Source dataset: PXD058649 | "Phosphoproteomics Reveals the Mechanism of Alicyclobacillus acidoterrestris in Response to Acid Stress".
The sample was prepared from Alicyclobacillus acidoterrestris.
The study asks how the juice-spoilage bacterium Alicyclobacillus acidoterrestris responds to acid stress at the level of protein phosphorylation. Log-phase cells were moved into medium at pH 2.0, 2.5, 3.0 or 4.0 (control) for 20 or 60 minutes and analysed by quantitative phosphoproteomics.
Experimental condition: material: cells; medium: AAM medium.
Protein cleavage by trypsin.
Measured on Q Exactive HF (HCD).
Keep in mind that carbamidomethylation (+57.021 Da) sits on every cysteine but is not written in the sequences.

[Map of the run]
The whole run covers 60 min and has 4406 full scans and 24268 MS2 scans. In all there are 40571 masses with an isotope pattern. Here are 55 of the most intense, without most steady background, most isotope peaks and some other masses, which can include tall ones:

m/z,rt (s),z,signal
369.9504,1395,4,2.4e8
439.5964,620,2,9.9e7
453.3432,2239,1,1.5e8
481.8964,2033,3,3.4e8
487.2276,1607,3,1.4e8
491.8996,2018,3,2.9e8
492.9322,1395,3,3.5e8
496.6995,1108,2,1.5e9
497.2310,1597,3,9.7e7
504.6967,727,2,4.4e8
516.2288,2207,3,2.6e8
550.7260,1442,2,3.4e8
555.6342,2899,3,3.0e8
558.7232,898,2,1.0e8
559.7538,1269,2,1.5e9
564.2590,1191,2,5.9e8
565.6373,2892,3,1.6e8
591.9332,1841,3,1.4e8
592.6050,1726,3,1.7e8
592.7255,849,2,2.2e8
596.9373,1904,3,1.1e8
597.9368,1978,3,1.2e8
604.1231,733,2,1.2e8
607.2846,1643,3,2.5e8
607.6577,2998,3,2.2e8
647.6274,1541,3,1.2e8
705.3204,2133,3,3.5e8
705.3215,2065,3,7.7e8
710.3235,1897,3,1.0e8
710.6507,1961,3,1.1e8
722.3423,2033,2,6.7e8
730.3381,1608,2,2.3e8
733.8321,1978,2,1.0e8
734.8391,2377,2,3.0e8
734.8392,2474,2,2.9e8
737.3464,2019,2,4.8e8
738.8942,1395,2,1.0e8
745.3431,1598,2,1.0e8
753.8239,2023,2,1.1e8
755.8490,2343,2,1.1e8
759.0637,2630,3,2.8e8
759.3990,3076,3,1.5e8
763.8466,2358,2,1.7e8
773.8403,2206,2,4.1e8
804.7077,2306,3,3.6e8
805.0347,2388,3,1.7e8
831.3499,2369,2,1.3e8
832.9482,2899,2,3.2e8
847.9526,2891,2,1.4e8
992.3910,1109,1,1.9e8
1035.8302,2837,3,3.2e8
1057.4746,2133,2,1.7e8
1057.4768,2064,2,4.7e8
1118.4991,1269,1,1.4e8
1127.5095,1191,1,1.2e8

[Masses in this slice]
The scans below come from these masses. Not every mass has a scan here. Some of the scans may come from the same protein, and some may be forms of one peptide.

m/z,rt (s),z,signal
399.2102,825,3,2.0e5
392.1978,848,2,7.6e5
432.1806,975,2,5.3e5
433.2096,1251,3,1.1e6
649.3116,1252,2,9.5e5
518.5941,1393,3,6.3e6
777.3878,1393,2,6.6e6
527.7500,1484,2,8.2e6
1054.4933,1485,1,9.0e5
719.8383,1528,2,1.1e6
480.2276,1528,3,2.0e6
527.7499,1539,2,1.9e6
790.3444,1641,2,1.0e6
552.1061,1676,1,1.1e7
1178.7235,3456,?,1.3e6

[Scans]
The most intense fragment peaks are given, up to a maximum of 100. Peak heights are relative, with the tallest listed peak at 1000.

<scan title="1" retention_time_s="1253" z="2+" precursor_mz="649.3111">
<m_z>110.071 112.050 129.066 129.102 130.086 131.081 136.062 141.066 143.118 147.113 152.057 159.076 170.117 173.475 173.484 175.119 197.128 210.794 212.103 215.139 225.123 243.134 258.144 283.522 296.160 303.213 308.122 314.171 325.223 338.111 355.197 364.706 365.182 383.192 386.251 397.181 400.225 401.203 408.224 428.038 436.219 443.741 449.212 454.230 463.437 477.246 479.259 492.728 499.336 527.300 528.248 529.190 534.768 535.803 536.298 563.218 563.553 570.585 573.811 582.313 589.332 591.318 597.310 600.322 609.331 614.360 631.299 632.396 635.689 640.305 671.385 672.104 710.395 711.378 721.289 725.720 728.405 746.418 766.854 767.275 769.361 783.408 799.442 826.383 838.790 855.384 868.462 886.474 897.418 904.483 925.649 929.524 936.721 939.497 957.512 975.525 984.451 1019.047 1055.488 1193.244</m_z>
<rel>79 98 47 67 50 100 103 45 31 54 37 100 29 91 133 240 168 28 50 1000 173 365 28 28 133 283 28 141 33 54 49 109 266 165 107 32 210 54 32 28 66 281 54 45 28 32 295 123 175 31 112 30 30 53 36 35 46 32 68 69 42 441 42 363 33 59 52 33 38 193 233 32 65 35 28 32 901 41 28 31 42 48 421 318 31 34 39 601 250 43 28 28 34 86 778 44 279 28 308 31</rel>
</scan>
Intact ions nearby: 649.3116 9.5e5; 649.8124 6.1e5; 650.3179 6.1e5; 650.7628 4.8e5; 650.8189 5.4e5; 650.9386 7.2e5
Peak assignments:
- 129.066: internal-AG
- 131.081: internal-AS-CO
- 141.066: internal-AS-H2O
- 159.076: internal-AS
- 175.119: y1
- 215.139: a2
- 225.123: b2-H2O
- 243.134: b2
- 296.160: b3-H2O
- 303.213: y2
- 314.171: b3
- 364.706: y7-H3PO4(2+)
- 383.192: b4-H2O
- 386.251: y3-H3PO4
- 400.225: y8-H3PO4(2+)
- 401.203: b4
- 443.741: y9-H3PO4(2+)
- 449.212: y8(2+)
- 454.230: b5-H2O
- 479.259: y10-H3PO4(2+)
- 492.728: y9(2+)
- 499.336: y4-H3PO4
- 528.248: y10(2+)
- 535.803: y11-H3PO4(2+)
- 597.310: y4
- 600.322: precursor-H3PO4(2+)
- 614.360: y5-H3PO4
- 640.305: precursor-H2O(2+)
- 671.385: y6-H3PO4
- 728.405: y7-H3PO4
- 769.361: y6
- 799.442: y8-H3PO4
- 826.383: y7
- 886.474: y9-H3PO4
- 897.418: y8
- 957.512: y10-H3PO4
- 984.451: y9
- 1055.488: y10
Peptide: EIASAGGDLT(+79.97)KR
Match probability: 99%
Source protein: Methyl-accepting chemotaxis protein (K1I37_16155, T0BDN8)

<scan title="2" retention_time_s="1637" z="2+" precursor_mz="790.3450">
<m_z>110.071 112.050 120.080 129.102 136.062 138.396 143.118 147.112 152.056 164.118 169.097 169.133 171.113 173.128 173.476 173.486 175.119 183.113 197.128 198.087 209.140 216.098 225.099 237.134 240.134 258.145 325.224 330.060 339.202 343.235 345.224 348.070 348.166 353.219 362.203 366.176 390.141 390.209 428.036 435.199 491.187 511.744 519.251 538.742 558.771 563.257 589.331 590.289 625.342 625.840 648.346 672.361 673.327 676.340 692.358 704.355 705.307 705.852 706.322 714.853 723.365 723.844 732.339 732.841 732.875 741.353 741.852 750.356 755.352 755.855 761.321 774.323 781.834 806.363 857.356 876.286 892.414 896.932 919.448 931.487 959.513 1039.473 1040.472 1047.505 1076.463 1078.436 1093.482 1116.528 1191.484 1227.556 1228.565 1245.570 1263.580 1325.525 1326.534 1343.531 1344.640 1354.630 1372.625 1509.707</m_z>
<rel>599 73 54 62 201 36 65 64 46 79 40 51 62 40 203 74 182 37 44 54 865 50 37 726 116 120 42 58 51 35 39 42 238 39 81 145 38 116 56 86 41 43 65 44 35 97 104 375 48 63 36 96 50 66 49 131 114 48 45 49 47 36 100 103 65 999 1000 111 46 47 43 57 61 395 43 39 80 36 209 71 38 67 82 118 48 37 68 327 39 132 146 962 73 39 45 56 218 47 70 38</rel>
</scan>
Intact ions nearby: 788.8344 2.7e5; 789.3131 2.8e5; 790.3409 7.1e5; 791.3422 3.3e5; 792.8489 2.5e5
Peak assignments:
- 110.071: imm(H)
- 175.119: y1
- 198.087: internal-QS-H2O
- 209.140: a2
- 216.098: internal-QS
- 237.134: b2
- 348.166: b3-H2O
- 366.176: b3
- 390.209: y3
- 435.199: b4-H3PO4
- 519.251: y4
- 558.771: y10-H3PO4(2+)
- 563.257: b5-H3PO4
- 590.289: y5
- 676.340: b6-H3PO4
- 741.353: precursor-H3PO4(2+)
- 741.852: precursor-H3PO4(2+) 13C
- 774.323: b6
- 781.834: precursor-NH3(2+)
- 806.363: y7
- 857.356: b7-H2O
- 892.414: b8-H3PO4
- 919.448: y8
- 1047.505: y9
- 1116.528: y10-H3PO4
- 1245.570: y11-H3PO4
- 1325.525: y11-H2O
- 1326.534: y11-H2O 13C
- 1344.640: y12-H3PO4
Peptide: HVES(+79.97)QITDAEQSR
Match probability: 90%
Source protein: ATP synthase subunit b (atpF, T0D758)

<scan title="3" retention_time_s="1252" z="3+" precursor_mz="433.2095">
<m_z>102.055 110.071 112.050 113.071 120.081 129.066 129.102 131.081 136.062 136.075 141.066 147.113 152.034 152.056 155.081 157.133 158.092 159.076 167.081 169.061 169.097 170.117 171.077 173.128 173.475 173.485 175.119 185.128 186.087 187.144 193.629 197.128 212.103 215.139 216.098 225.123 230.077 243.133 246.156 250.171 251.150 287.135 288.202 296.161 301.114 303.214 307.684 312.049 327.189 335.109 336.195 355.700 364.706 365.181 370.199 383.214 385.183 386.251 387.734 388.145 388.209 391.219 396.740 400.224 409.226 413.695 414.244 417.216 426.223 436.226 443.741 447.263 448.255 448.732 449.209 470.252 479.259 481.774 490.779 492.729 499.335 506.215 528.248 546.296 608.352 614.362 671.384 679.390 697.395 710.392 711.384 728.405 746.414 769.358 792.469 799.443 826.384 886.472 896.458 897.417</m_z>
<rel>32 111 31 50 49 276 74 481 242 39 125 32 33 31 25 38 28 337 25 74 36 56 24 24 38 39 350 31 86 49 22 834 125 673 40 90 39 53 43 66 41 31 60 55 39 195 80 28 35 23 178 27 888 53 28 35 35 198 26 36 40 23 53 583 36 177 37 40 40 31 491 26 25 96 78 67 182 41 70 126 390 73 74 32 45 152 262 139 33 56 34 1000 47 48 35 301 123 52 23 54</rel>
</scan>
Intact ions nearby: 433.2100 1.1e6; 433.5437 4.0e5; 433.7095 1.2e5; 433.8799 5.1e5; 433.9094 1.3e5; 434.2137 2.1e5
Same neutral mass as scan 1, in a different charge state and at about the same time. Recurring here: that scan's y1, y2, y6, y7, y8, y8(2+), y9(2+) and y10(2+).
Peak assignments:
- 102.055: a1
- 129.066: internal-AG
- 131.081: internal-AS-CO
- 141.066: internal-AS-H2O
- 157.133: internal-IA-CO
- 158.092: y1-NH3
- 159.076: internal-AS
- 175.119: y1
- 185.128: internal-IA
- 186.087: internal-AGG
- 193.629: y3-H3PO4(2+)
- 215.139: a2
- 216.098: internal-SAG
- 225.123: b2-H2O
- 230.077: internal-GGD
- 243.133: b2
- 250.171: y4-H3PO4(2+)
- 287.135: internal-ASAG
- 296.161: b3-H2O
- 301.114: internal-AGGD
- 303.214: y2
- 307.684: y5-H3PO4(2+)
- 336.195: y6-H3PO4(2+)
- 364.706: y7-H3PO4(2+)
- 385.183: y6(2+)
- 386.251: y3-H3PO4
- 400.224: y8-H3PO4(2+)
- 413.695: y7(2+)
- 443.741: y9-H3PO4(2+)
- 449.209: y8(2+)
- 479.259: y10-H3PO4(2+)
- 492.729: y9(2+)
- 499.335: y4-H3PO4
- 528.248: y10(2+)
- 614.362: y5-H3PO4
- 671.384: y6-H3PO4
- 728.405: y7-H3PO4
- 769.358: y6
- 799.443: y8-H3PO4
- 826.384: y7
- 886.472: y9-H3PO4
- 897.417: y8
Peptide: EIASAGGDLT(+79.97)KR
Match probability: 99%
Source protein: Methyl-accepting chemotaxis protein (K1I37_16155, T0BDN8)

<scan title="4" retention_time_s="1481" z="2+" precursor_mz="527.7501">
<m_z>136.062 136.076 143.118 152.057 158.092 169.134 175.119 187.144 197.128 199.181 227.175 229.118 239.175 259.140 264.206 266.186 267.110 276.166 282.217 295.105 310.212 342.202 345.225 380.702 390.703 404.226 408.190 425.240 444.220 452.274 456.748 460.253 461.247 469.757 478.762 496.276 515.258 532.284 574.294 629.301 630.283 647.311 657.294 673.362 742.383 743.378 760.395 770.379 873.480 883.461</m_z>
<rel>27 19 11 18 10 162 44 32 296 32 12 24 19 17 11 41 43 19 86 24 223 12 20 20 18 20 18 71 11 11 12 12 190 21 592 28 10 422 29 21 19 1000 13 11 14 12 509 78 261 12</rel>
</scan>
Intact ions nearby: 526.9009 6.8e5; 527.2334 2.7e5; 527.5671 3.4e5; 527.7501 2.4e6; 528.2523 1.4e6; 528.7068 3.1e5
Peak assignments:
- 158.092: y1-NH3
- 175.119: y1
- 197.128: b2-H3PO4
- 199.181: internal-LI-CO
- 227.175: internal-LI
- 229.118: internal-ID
- 259.140: y2-NH3
- 267.110: a2
- 276.166: y2
- 295.105: b2
- 310.212: b3-H3PO4
- 342.202: internal-LID
- 380.702: y7(2+)
- 404.226: y3
- 408.190: b3
- 425.240: b4-H3PO4
- 444.220: y4-NH3
- 461.247: y4
- 478.762: precursor-H3PO4(2+)
- 496.276: b5-H3PO4
- 515.258: y5-NH3
- 532.284: y5
- 629.301: y6-H2O
- 630.283: y6-NH3
- 647.311: y6
- 742.383: y7-H2O
- 760.395: y7
- 873.480: y8
Peptide: T(+79.97)LIDAGQTR
Match probability: 99%
Source protein: Methyl-accepting chemotaxis protein (K1I37_16155, T0BDN8)

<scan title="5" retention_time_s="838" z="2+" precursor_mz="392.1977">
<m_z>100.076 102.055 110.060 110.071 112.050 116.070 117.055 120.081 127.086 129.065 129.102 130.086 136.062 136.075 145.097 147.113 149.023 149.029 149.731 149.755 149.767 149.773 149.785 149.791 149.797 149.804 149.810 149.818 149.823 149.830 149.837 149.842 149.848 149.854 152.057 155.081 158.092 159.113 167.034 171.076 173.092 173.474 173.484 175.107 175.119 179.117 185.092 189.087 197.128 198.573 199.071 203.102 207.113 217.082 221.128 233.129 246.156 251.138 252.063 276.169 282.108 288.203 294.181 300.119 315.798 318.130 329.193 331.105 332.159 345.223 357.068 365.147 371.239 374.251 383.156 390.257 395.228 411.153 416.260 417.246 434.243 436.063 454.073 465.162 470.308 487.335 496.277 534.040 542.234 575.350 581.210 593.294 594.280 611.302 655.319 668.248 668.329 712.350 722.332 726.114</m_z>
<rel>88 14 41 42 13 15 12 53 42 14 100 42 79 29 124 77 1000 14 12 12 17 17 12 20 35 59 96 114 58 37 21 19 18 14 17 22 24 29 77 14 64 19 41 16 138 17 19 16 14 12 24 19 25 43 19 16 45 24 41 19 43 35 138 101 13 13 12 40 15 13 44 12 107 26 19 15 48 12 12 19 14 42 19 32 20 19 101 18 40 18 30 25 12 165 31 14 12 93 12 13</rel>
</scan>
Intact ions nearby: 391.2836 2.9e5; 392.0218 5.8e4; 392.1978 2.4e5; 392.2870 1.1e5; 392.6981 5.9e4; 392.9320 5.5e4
Peak assignments:
- 120.081: imm(F)
- 129.102: y1-H2O
- 130.086: y1-NH3
- 145.097: a2
- 147.113: y1
- 155.081: b2-H2O
- 173.092: b2
- 276.169: y2-H2O
- 294.181: y2
- 300.119: internal-TDT-H2O
- 318.130: internal-TDT
- 395.228: y3
- 496.277: y4
- 593.294: y5-H2O
- 594.280: y5-NH3
- 611.302: y5
- 712.350: y6
Peptide: ATDTTFK
Match probability: 99%
Source protein: Citrate synthase (K1I37_17020, T0D0N1)

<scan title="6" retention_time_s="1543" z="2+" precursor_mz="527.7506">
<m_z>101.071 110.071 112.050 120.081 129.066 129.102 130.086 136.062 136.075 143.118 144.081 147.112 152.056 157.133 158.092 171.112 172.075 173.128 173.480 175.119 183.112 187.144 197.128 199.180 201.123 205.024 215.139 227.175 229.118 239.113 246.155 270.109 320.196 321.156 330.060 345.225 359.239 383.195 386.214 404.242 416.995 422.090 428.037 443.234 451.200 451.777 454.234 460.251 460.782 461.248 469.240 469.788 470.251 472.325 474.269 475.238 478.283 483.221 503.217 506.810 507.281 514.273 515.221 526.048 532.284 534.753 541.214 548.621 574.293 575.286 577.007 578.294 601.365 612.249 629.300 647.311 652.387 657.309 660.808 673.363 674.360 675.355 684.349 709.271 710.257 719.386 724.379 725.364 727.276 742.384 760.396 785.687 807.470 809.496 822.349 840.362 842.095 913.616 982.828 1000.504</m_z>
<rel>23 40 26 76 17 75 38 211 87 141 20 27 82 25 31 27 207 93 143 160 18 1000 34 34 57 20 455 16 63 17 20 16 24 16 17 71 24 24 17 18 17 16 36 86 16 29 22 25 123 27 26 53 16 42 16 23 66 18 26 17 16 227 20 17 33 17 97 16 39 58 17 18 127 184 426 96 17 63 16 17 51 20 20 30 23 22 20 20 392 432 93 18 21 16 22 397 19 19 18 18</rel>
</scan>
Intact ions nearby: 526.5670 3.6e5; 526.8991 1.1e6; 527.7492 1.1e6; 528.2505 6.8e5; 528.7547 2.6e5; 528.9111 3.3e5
Peak assignments:
- 101.071: imm(Q)
- 129.066: internal-AG
- 158.092: y1-NH3
- 175.119: y1
- 187.144: a2
- 197.128: b2-H2O
- 199.180: internal-LI-CO
- 201.123: internal-ID-CO
- 215.139: b2
- 227.175: internal-LI
- 229.118: internal-ID
- 386.214: y3-H3PO4
- 443.234: y4-H3PO4
- 514.273: y5-H3PO4
- 541.214: y4
- 612.249: y5
- 629.300: y6-H3PO4
- 709.271: y6-H2O
- 710.257: y6-NH3
- 727.276: y6
- 742.384: y7-H3PO4
- 822.349: y7-H2O
- 840.362: y7
Peptide: TLIDAGQT(+79.97)R
Match probability: 99%
Source protein: Methyl-accepting chemotaxis protein (K1I37_16155, T0BDN8)

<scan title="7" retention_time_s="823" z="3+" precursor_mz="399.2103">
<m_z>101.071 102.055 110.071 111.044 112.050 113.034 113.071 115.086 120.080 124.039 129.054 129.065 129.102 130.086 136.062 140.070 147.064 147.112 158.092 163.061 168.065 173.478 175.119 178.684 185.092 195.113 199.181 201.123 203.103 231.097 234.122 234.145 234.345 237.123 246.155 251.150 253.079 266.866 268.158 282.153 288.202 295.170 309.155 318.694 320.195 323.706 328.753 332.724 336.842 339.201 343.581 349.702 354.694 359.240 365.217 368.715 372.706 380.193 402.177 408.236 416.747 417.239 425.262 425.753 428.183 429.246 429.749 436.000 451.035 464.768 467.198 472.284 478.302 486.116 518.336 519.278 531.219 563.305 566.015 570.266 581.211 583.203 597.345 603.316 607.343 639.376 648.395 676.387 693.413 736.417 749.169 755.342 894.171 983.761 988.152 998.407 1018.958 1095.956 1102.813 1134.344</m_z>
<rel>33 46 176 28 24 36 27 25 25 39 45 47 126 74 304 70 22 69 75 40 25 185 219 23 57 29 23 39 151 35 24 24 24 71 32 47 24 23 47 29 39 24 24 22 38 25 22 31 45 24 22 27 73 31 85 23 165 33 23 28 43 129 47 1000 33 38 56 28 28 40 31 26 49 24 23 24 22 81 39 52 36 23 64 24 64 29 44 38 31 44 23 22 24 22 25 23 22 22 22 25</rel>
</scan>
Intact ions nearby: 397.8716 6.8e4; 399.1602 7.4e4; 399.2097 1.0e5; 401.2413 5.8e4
Peak assignments:
- 102.055: imm(E)
- 110.071: imm(H)
- 158.092: y1-NH3
- 175.119: y1
- 203.103: a2
- 231.097: b2
- 288.202: y2
- 368.715: y6-NH3(2+)
- 408.236: y3-NH3
- 416.747: y7-H2O(2+)
- 417.239: y7-NH3(2+)
- 425.262: y3
- 425.753: y7(2+)
- 563.305: internal-PRATH
- 597.345: y5
- 676.387: internal-PRATHL
- 736.417: y6-NH3
Peptide: TEDPRATHLR
Match probability: 90%
Source protein: Citrate synthase (K1I37_17020, T0D0N1)

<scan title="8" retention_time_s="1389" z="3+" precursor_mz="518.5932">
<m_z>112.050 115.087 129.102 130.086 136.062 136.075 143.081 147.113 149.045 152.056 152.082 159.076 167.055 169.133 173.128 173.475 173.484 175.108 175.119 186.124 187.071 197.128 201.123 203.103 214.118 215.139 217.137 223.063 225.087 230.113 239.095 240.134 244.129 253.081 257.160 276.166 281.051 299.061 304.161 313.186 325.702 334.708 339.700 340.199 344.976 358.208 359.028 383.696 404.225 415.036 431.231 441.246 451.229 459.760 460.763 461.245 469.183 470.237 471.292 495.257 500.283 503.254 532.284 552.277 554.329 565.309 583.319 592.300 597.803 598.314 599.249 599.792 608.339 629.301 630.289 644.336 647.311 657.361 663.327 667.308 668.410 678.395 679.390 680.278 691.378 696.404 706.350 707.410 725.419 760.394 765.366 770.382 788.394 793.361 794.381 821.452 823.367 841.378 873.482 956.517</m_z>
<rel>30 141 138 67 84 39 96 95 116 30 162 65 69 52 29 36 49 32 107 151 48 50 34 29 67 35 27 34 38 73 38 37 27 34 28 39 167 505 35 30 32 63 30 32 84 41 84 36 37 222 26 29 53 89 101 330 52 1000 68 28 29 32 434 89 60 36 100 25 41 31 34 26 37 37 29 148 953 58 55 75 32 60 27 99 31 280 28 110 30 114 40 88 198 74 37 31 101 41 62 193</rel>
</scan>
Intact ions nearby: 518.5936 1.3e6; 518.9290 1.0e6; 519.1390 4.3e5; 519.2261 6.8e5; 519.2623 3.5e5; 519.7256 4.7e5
Against scan 4, the neutral mass is about 499.27 Da heavier. Recurring here: that scan's y1, y2, y3, y4, y5, y6, y7 and y8. Moved by the same mass: that scan's b2 to 794.381 (b7 here).
Peak assignments:
- 115.087: a2
- 143.081: b2
- 175.119: y1
- 244.129: b3
- 276.166: y2
- 340.199: internal-TQK-H2O
- 358.208: internal-TQK
- 404.225: y3
- 461.245: y4
- 500.283: b5
- 532.284: y5
- 583.319: b6-H3PO4
- 629.301: y6-H2O
- 630.289: y6-NH3
- 647.311: y6
- 657.361: y12-H3PO4(2+)
- 696.404: b7-H3PO4
- 706.350: y12(2+)
- 760.394: y7
- 794.381: b7
- 873.482: y8
- 956.517: y9-H3PO4
Peptide: AATQKT(+79.97)LIDAGQTR
Match probability: 98%
Source protein: Methyl-accepting chemotaxis protein (K1I37_16155, T0BDN8)

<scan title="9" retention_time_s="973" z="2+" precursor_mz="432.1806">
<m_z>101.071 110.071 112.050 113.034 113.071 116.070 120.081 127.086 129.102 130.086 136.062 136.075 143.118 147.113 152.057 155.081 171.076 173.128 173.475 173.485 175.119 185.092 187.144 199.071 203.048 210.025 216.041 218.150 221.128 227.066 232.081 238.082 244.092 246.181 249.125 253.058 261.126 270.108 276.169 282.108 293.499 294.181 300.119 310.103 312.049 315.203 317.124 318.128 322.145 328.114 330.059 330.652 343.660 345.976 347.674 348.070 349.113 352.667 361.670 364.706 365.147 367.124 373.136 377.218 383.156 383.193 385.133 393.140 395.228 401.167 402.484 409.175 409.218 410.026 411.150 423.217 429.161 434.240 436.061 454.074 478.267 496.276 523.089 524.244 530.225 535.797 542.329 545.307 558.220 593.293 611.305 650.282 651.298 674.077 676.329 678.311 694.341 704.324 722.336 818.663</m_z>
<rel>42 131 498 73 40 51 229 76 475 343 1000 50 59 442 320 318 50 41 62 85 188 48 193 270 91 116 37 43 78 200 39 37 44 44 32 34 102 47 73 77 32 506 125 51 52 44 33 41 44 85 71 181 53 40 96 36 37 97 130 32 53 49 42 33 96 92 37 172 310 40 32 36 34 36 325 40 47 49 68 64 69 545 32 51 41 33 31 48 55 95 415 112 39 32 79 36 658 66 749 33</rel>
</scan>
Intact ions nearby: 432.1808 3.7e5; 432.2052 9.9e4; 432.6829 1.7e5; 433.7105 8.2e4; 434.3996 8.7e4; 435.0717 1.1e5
Against scan 5, the neutral mass is about 79.97 Da heavier. Shared peaks include scan 5's y1, y2, y3, y4 and y5. Moved by the same mass: that scan's b2 to 253.058.
Peak assignments:
- 120.081: imm(F)
- 129.102: y1-H2O
- 130.086: y1-NH3
- 147.113: y1
- 155.081: b2-H3PO4
- 253.058: b2
- 270.108: b3-H3PO4
- 276.169: y2-H2O
- 294.181: y2
- 300.119: internal-DTT-H2O
- 318.128: internal-DTT
- 347.674: y6-H3PO4(2+)
- 377.218: y3-H2O
- 383.193: precursor-H3PO4(2+)
- 395.228: y3
- 478.267: y4-H2O
- 496.276: y4
- 593.293: y5-H2O
- 611.305: y5
- 694.341: y6-H3PO4
Peptide: AT(+79.97)DTTFK
Match probability: 98%
Source protein: Citrate synthase (K1I37_17020, T0D0N1)

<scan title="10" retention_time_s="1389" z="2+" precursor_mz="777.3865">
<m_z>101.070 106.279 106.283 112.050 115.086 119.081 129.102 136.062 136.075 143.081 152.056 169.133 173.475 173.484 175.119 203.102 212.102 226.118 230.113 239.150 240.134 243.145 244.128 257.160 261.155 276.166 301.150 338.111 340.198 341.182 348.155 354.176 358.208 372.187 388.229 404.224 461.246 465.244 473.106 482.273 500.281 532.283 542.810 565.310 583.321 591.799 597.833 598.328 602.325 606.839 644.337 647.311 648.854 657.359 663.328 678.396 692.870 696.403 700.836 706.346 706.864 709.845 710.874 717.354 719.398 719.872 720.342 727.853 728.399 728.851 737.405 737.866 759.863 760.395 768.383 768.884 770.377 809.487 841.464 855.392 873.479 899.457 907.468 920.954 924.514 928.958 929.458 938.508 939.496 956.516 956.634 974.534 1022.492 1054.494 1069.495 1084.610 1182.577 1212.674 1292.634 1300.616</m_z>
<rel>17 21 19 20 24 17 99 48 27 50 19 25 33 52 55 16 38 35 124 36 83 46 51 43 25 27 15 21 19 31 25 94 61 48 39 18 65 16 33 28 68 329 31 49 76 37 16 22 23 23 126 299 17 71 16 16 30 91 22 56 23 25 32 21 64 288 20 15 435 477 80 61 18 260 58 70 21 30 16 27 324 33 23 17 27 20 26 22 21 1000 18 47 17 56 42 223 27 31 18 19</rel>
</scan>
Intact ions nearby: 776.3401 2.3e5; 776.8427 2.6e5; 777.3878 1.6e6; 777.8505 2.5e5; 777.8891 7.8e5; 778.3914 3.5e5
Same neutral mass as scan 8, in a different charge state and at about the same time. The peaks in common include that scan's y2, y3, y4, y5, y6, y7, y8 and y12(2+).
Peak assignments:
- 101.070: imm(Q)
- 115.086: a2
- 143.081: b2
- 175.119: y1
- 212.102: internal-TQ-H2O
- 226.118: b3-H2O
- 230.113: internal-TQ
- 244.128: b3
- 257.160: internal-QK
- 276.166: y2
- 301.150: internal-ATQ
- 340.198: internal-TQK-H2O
- 354.176: b4-H2O
- 358.208: internal-TQK
- 372.187: b4
- 404.224: y3
- 461.246: y4
- 482.273: b5-H2O
- 500.281: b5
- 532.283: y5
- 542.810: y10-H3PO4(2+)
- 583.321: b6-H3PO4
- 591.799: y10(2+)
- 606.839: y11-H3PO4(2+)
- 647.311: y6
- 657.359: y12-H3PO4(2+)
- 696.403: b7-H3PO4
- 706.346: y12(2+)
- 728.399: precursor-H3PO4(2+)
- 760.395: y7
- 768.383: precursor-H2O(2+)
- 768.884: precursor-H2O(2+) 13C
- 809.487: b8-H3PO4
- 873.479: y8
- 907.468: b8
- 924.514: b9-H3PO4
- 956.516: y9-H3PO4
- 1022.492: b9
- 1054.494: y9
- 1084.610: y10-H3PO4
- 1182.577: y10
- 1212.674: y11-H3PO4
- 1292.634: y11-H2O
Peptide: AATQKT(+79.97)LIDAGQTR
Match probability: 99%
Source protein: Methyl-accepting chemotaxis protein (K1I37_16155, T0BDN8)

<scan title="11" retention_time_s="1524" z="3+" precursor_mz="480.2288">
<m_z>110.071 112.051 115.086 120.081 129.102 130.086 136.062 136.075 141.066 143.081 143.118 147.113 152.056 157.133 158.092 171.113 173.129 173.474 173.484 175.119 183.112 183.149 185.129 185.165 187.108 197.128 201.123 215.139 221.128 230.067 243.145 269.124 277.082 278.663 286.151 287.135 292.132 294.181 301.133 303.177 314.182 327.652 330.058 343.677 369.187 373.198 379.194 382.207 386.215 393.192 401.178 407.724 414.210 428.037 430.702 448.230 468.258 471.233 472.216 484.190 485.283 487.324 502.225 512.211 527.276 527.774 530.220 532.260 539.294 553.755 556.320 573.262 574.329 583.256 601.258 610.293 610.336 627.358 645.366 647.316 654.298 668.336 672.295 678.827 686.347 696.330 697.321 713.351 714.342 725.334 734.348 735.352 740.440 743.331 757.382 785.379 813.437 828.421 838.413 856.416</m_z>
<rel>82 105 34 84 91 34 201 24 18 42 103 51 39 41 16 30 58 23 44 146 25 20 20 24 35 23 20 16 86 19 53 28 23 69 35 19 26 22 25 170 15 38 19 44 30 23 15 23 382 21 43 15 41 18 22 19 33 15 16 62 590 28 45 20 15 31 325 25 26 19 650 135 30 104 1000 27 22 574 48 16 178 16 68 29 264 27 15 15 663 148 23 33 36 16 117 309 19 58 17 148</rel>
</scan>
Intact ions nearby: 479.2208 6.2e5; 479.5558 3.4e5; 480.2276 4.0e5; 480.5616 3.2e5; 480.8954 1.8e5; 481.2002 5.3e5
Peak assignments:
- 115.086: internal-AA-CO
- 143.081: internal-AA
- 143.118: internal-AV-CO
- 157.133: internal-AL-CO
- 158.092: y1-NH3
- 171.113: internal-AV
- 175.119: y1
- 185.129: internal-AL
- 243.145: y4-H3PO4(2+)
- 269.124: b2-NH3
- 278.663: y5-H3PO4(2+)
- 286.151: b2
- 292.132: y4(2+)
- 301.133: b5(2+)
- 303.177: y2
- 314.182: y6-H3PO4(2+)
- 327.652: y5(2+)
- 386.215: y3-H3PO4
- 393.192: b7(2+)
- 401.178: b3
- 472.216: internal-RDEA
- 484.190: y3
- 485.283: y4-H3PO4
- 502.225: a4
- 512.211: b4-H2O
- 530.220: b4
- 556.320: y5-H3PO4
- 573.262: a5
- 583.256: y4
- 601.258: b5
- 627.358: y6-H3PO4
- 654.298: y5
- 686.347: a6
- 696.330: b6-H2O
- 697.321: b6-NH3
- 714.342: b6
- 725.334: y6
- 740.440: y7-H3PO4
- 757.382: a7
- 785.379: b7
- 828.421: a8
- 838.413: y7
- 856.416: b8
Peptide: ERDEALAAVT(+79.97)QR
Match probability: 99%
Source protein: ATP synthase subunit b (atpF, T0D758)

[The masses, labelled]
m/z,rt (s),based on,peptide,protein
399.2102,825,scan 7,TEDPRATHLR,Citrate synthase (T0D0N1)
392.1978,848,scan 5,ATDTTFK,Citrate synthase (T0D0N1)
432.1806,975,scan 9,AT(+79.97)DTTFK,Citrate synthase (T0D0N1)
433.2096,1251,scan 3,EIASAGGDLT(+79.97)KR,Methyl-accepting chemotaxis protein (T0BDN8)
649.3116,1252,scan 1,EIASAGGDLT(+79.97)KR,Methyl-accepting chemotaxis protein (T0BDN8)
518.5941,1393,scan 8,AATQKT(+79.97)LIDAGQTR,Methyl-accepting chemotaxis protein (T0BDN8)
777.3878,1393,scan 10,AATQKT(+79.97)LIDAGQTR,Methyl-accepting chemotaxis protein (T0BDN8)
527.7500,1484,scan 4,T(+79.97)LIDAGQTR,Methyl-accepting chemotaxis protein (T0BDN8)
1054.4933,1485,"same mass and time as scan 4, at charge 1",T(+79.97)LIDAGQTR,Methyl-accepting chemotaxis protein (T0BDN8)
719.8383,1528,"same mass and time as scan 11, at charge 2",ERDEALAAVT(+79.97)QR,atpF
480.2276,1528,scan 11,ERDEALAAVT(+79.97)QR,atpF
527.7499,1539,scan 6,TLIDAGQT(+79.97)R,Methyl-accepting chemotaxis protein (T0BDN8)
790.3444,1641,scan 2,HVES(+79.97)QITDAEQSR,atpF
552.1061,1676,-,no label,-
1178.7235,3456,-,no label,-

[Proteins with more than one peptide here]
- Scans 1, 3, 4, 6, 8 and 10: 3 peptides of Methyl-accepting chemotaxis protein (K1I37_16155, T0BDN8). These scans cover residues 296-307 and 573-586 of its 641 residues.
- Scans 2 and 11: 2 peptides of ATP synthase subunit b (atpF, T0D758). These scans cover residues 42-54 and 115-126 of its 164 residues.
- Scans 5, 7 and 9: 2 peptides of Citrate synthase (K1I37_17020, T0D0N1). These scans cover residues 2-8 and 268-277 of its 377 residues.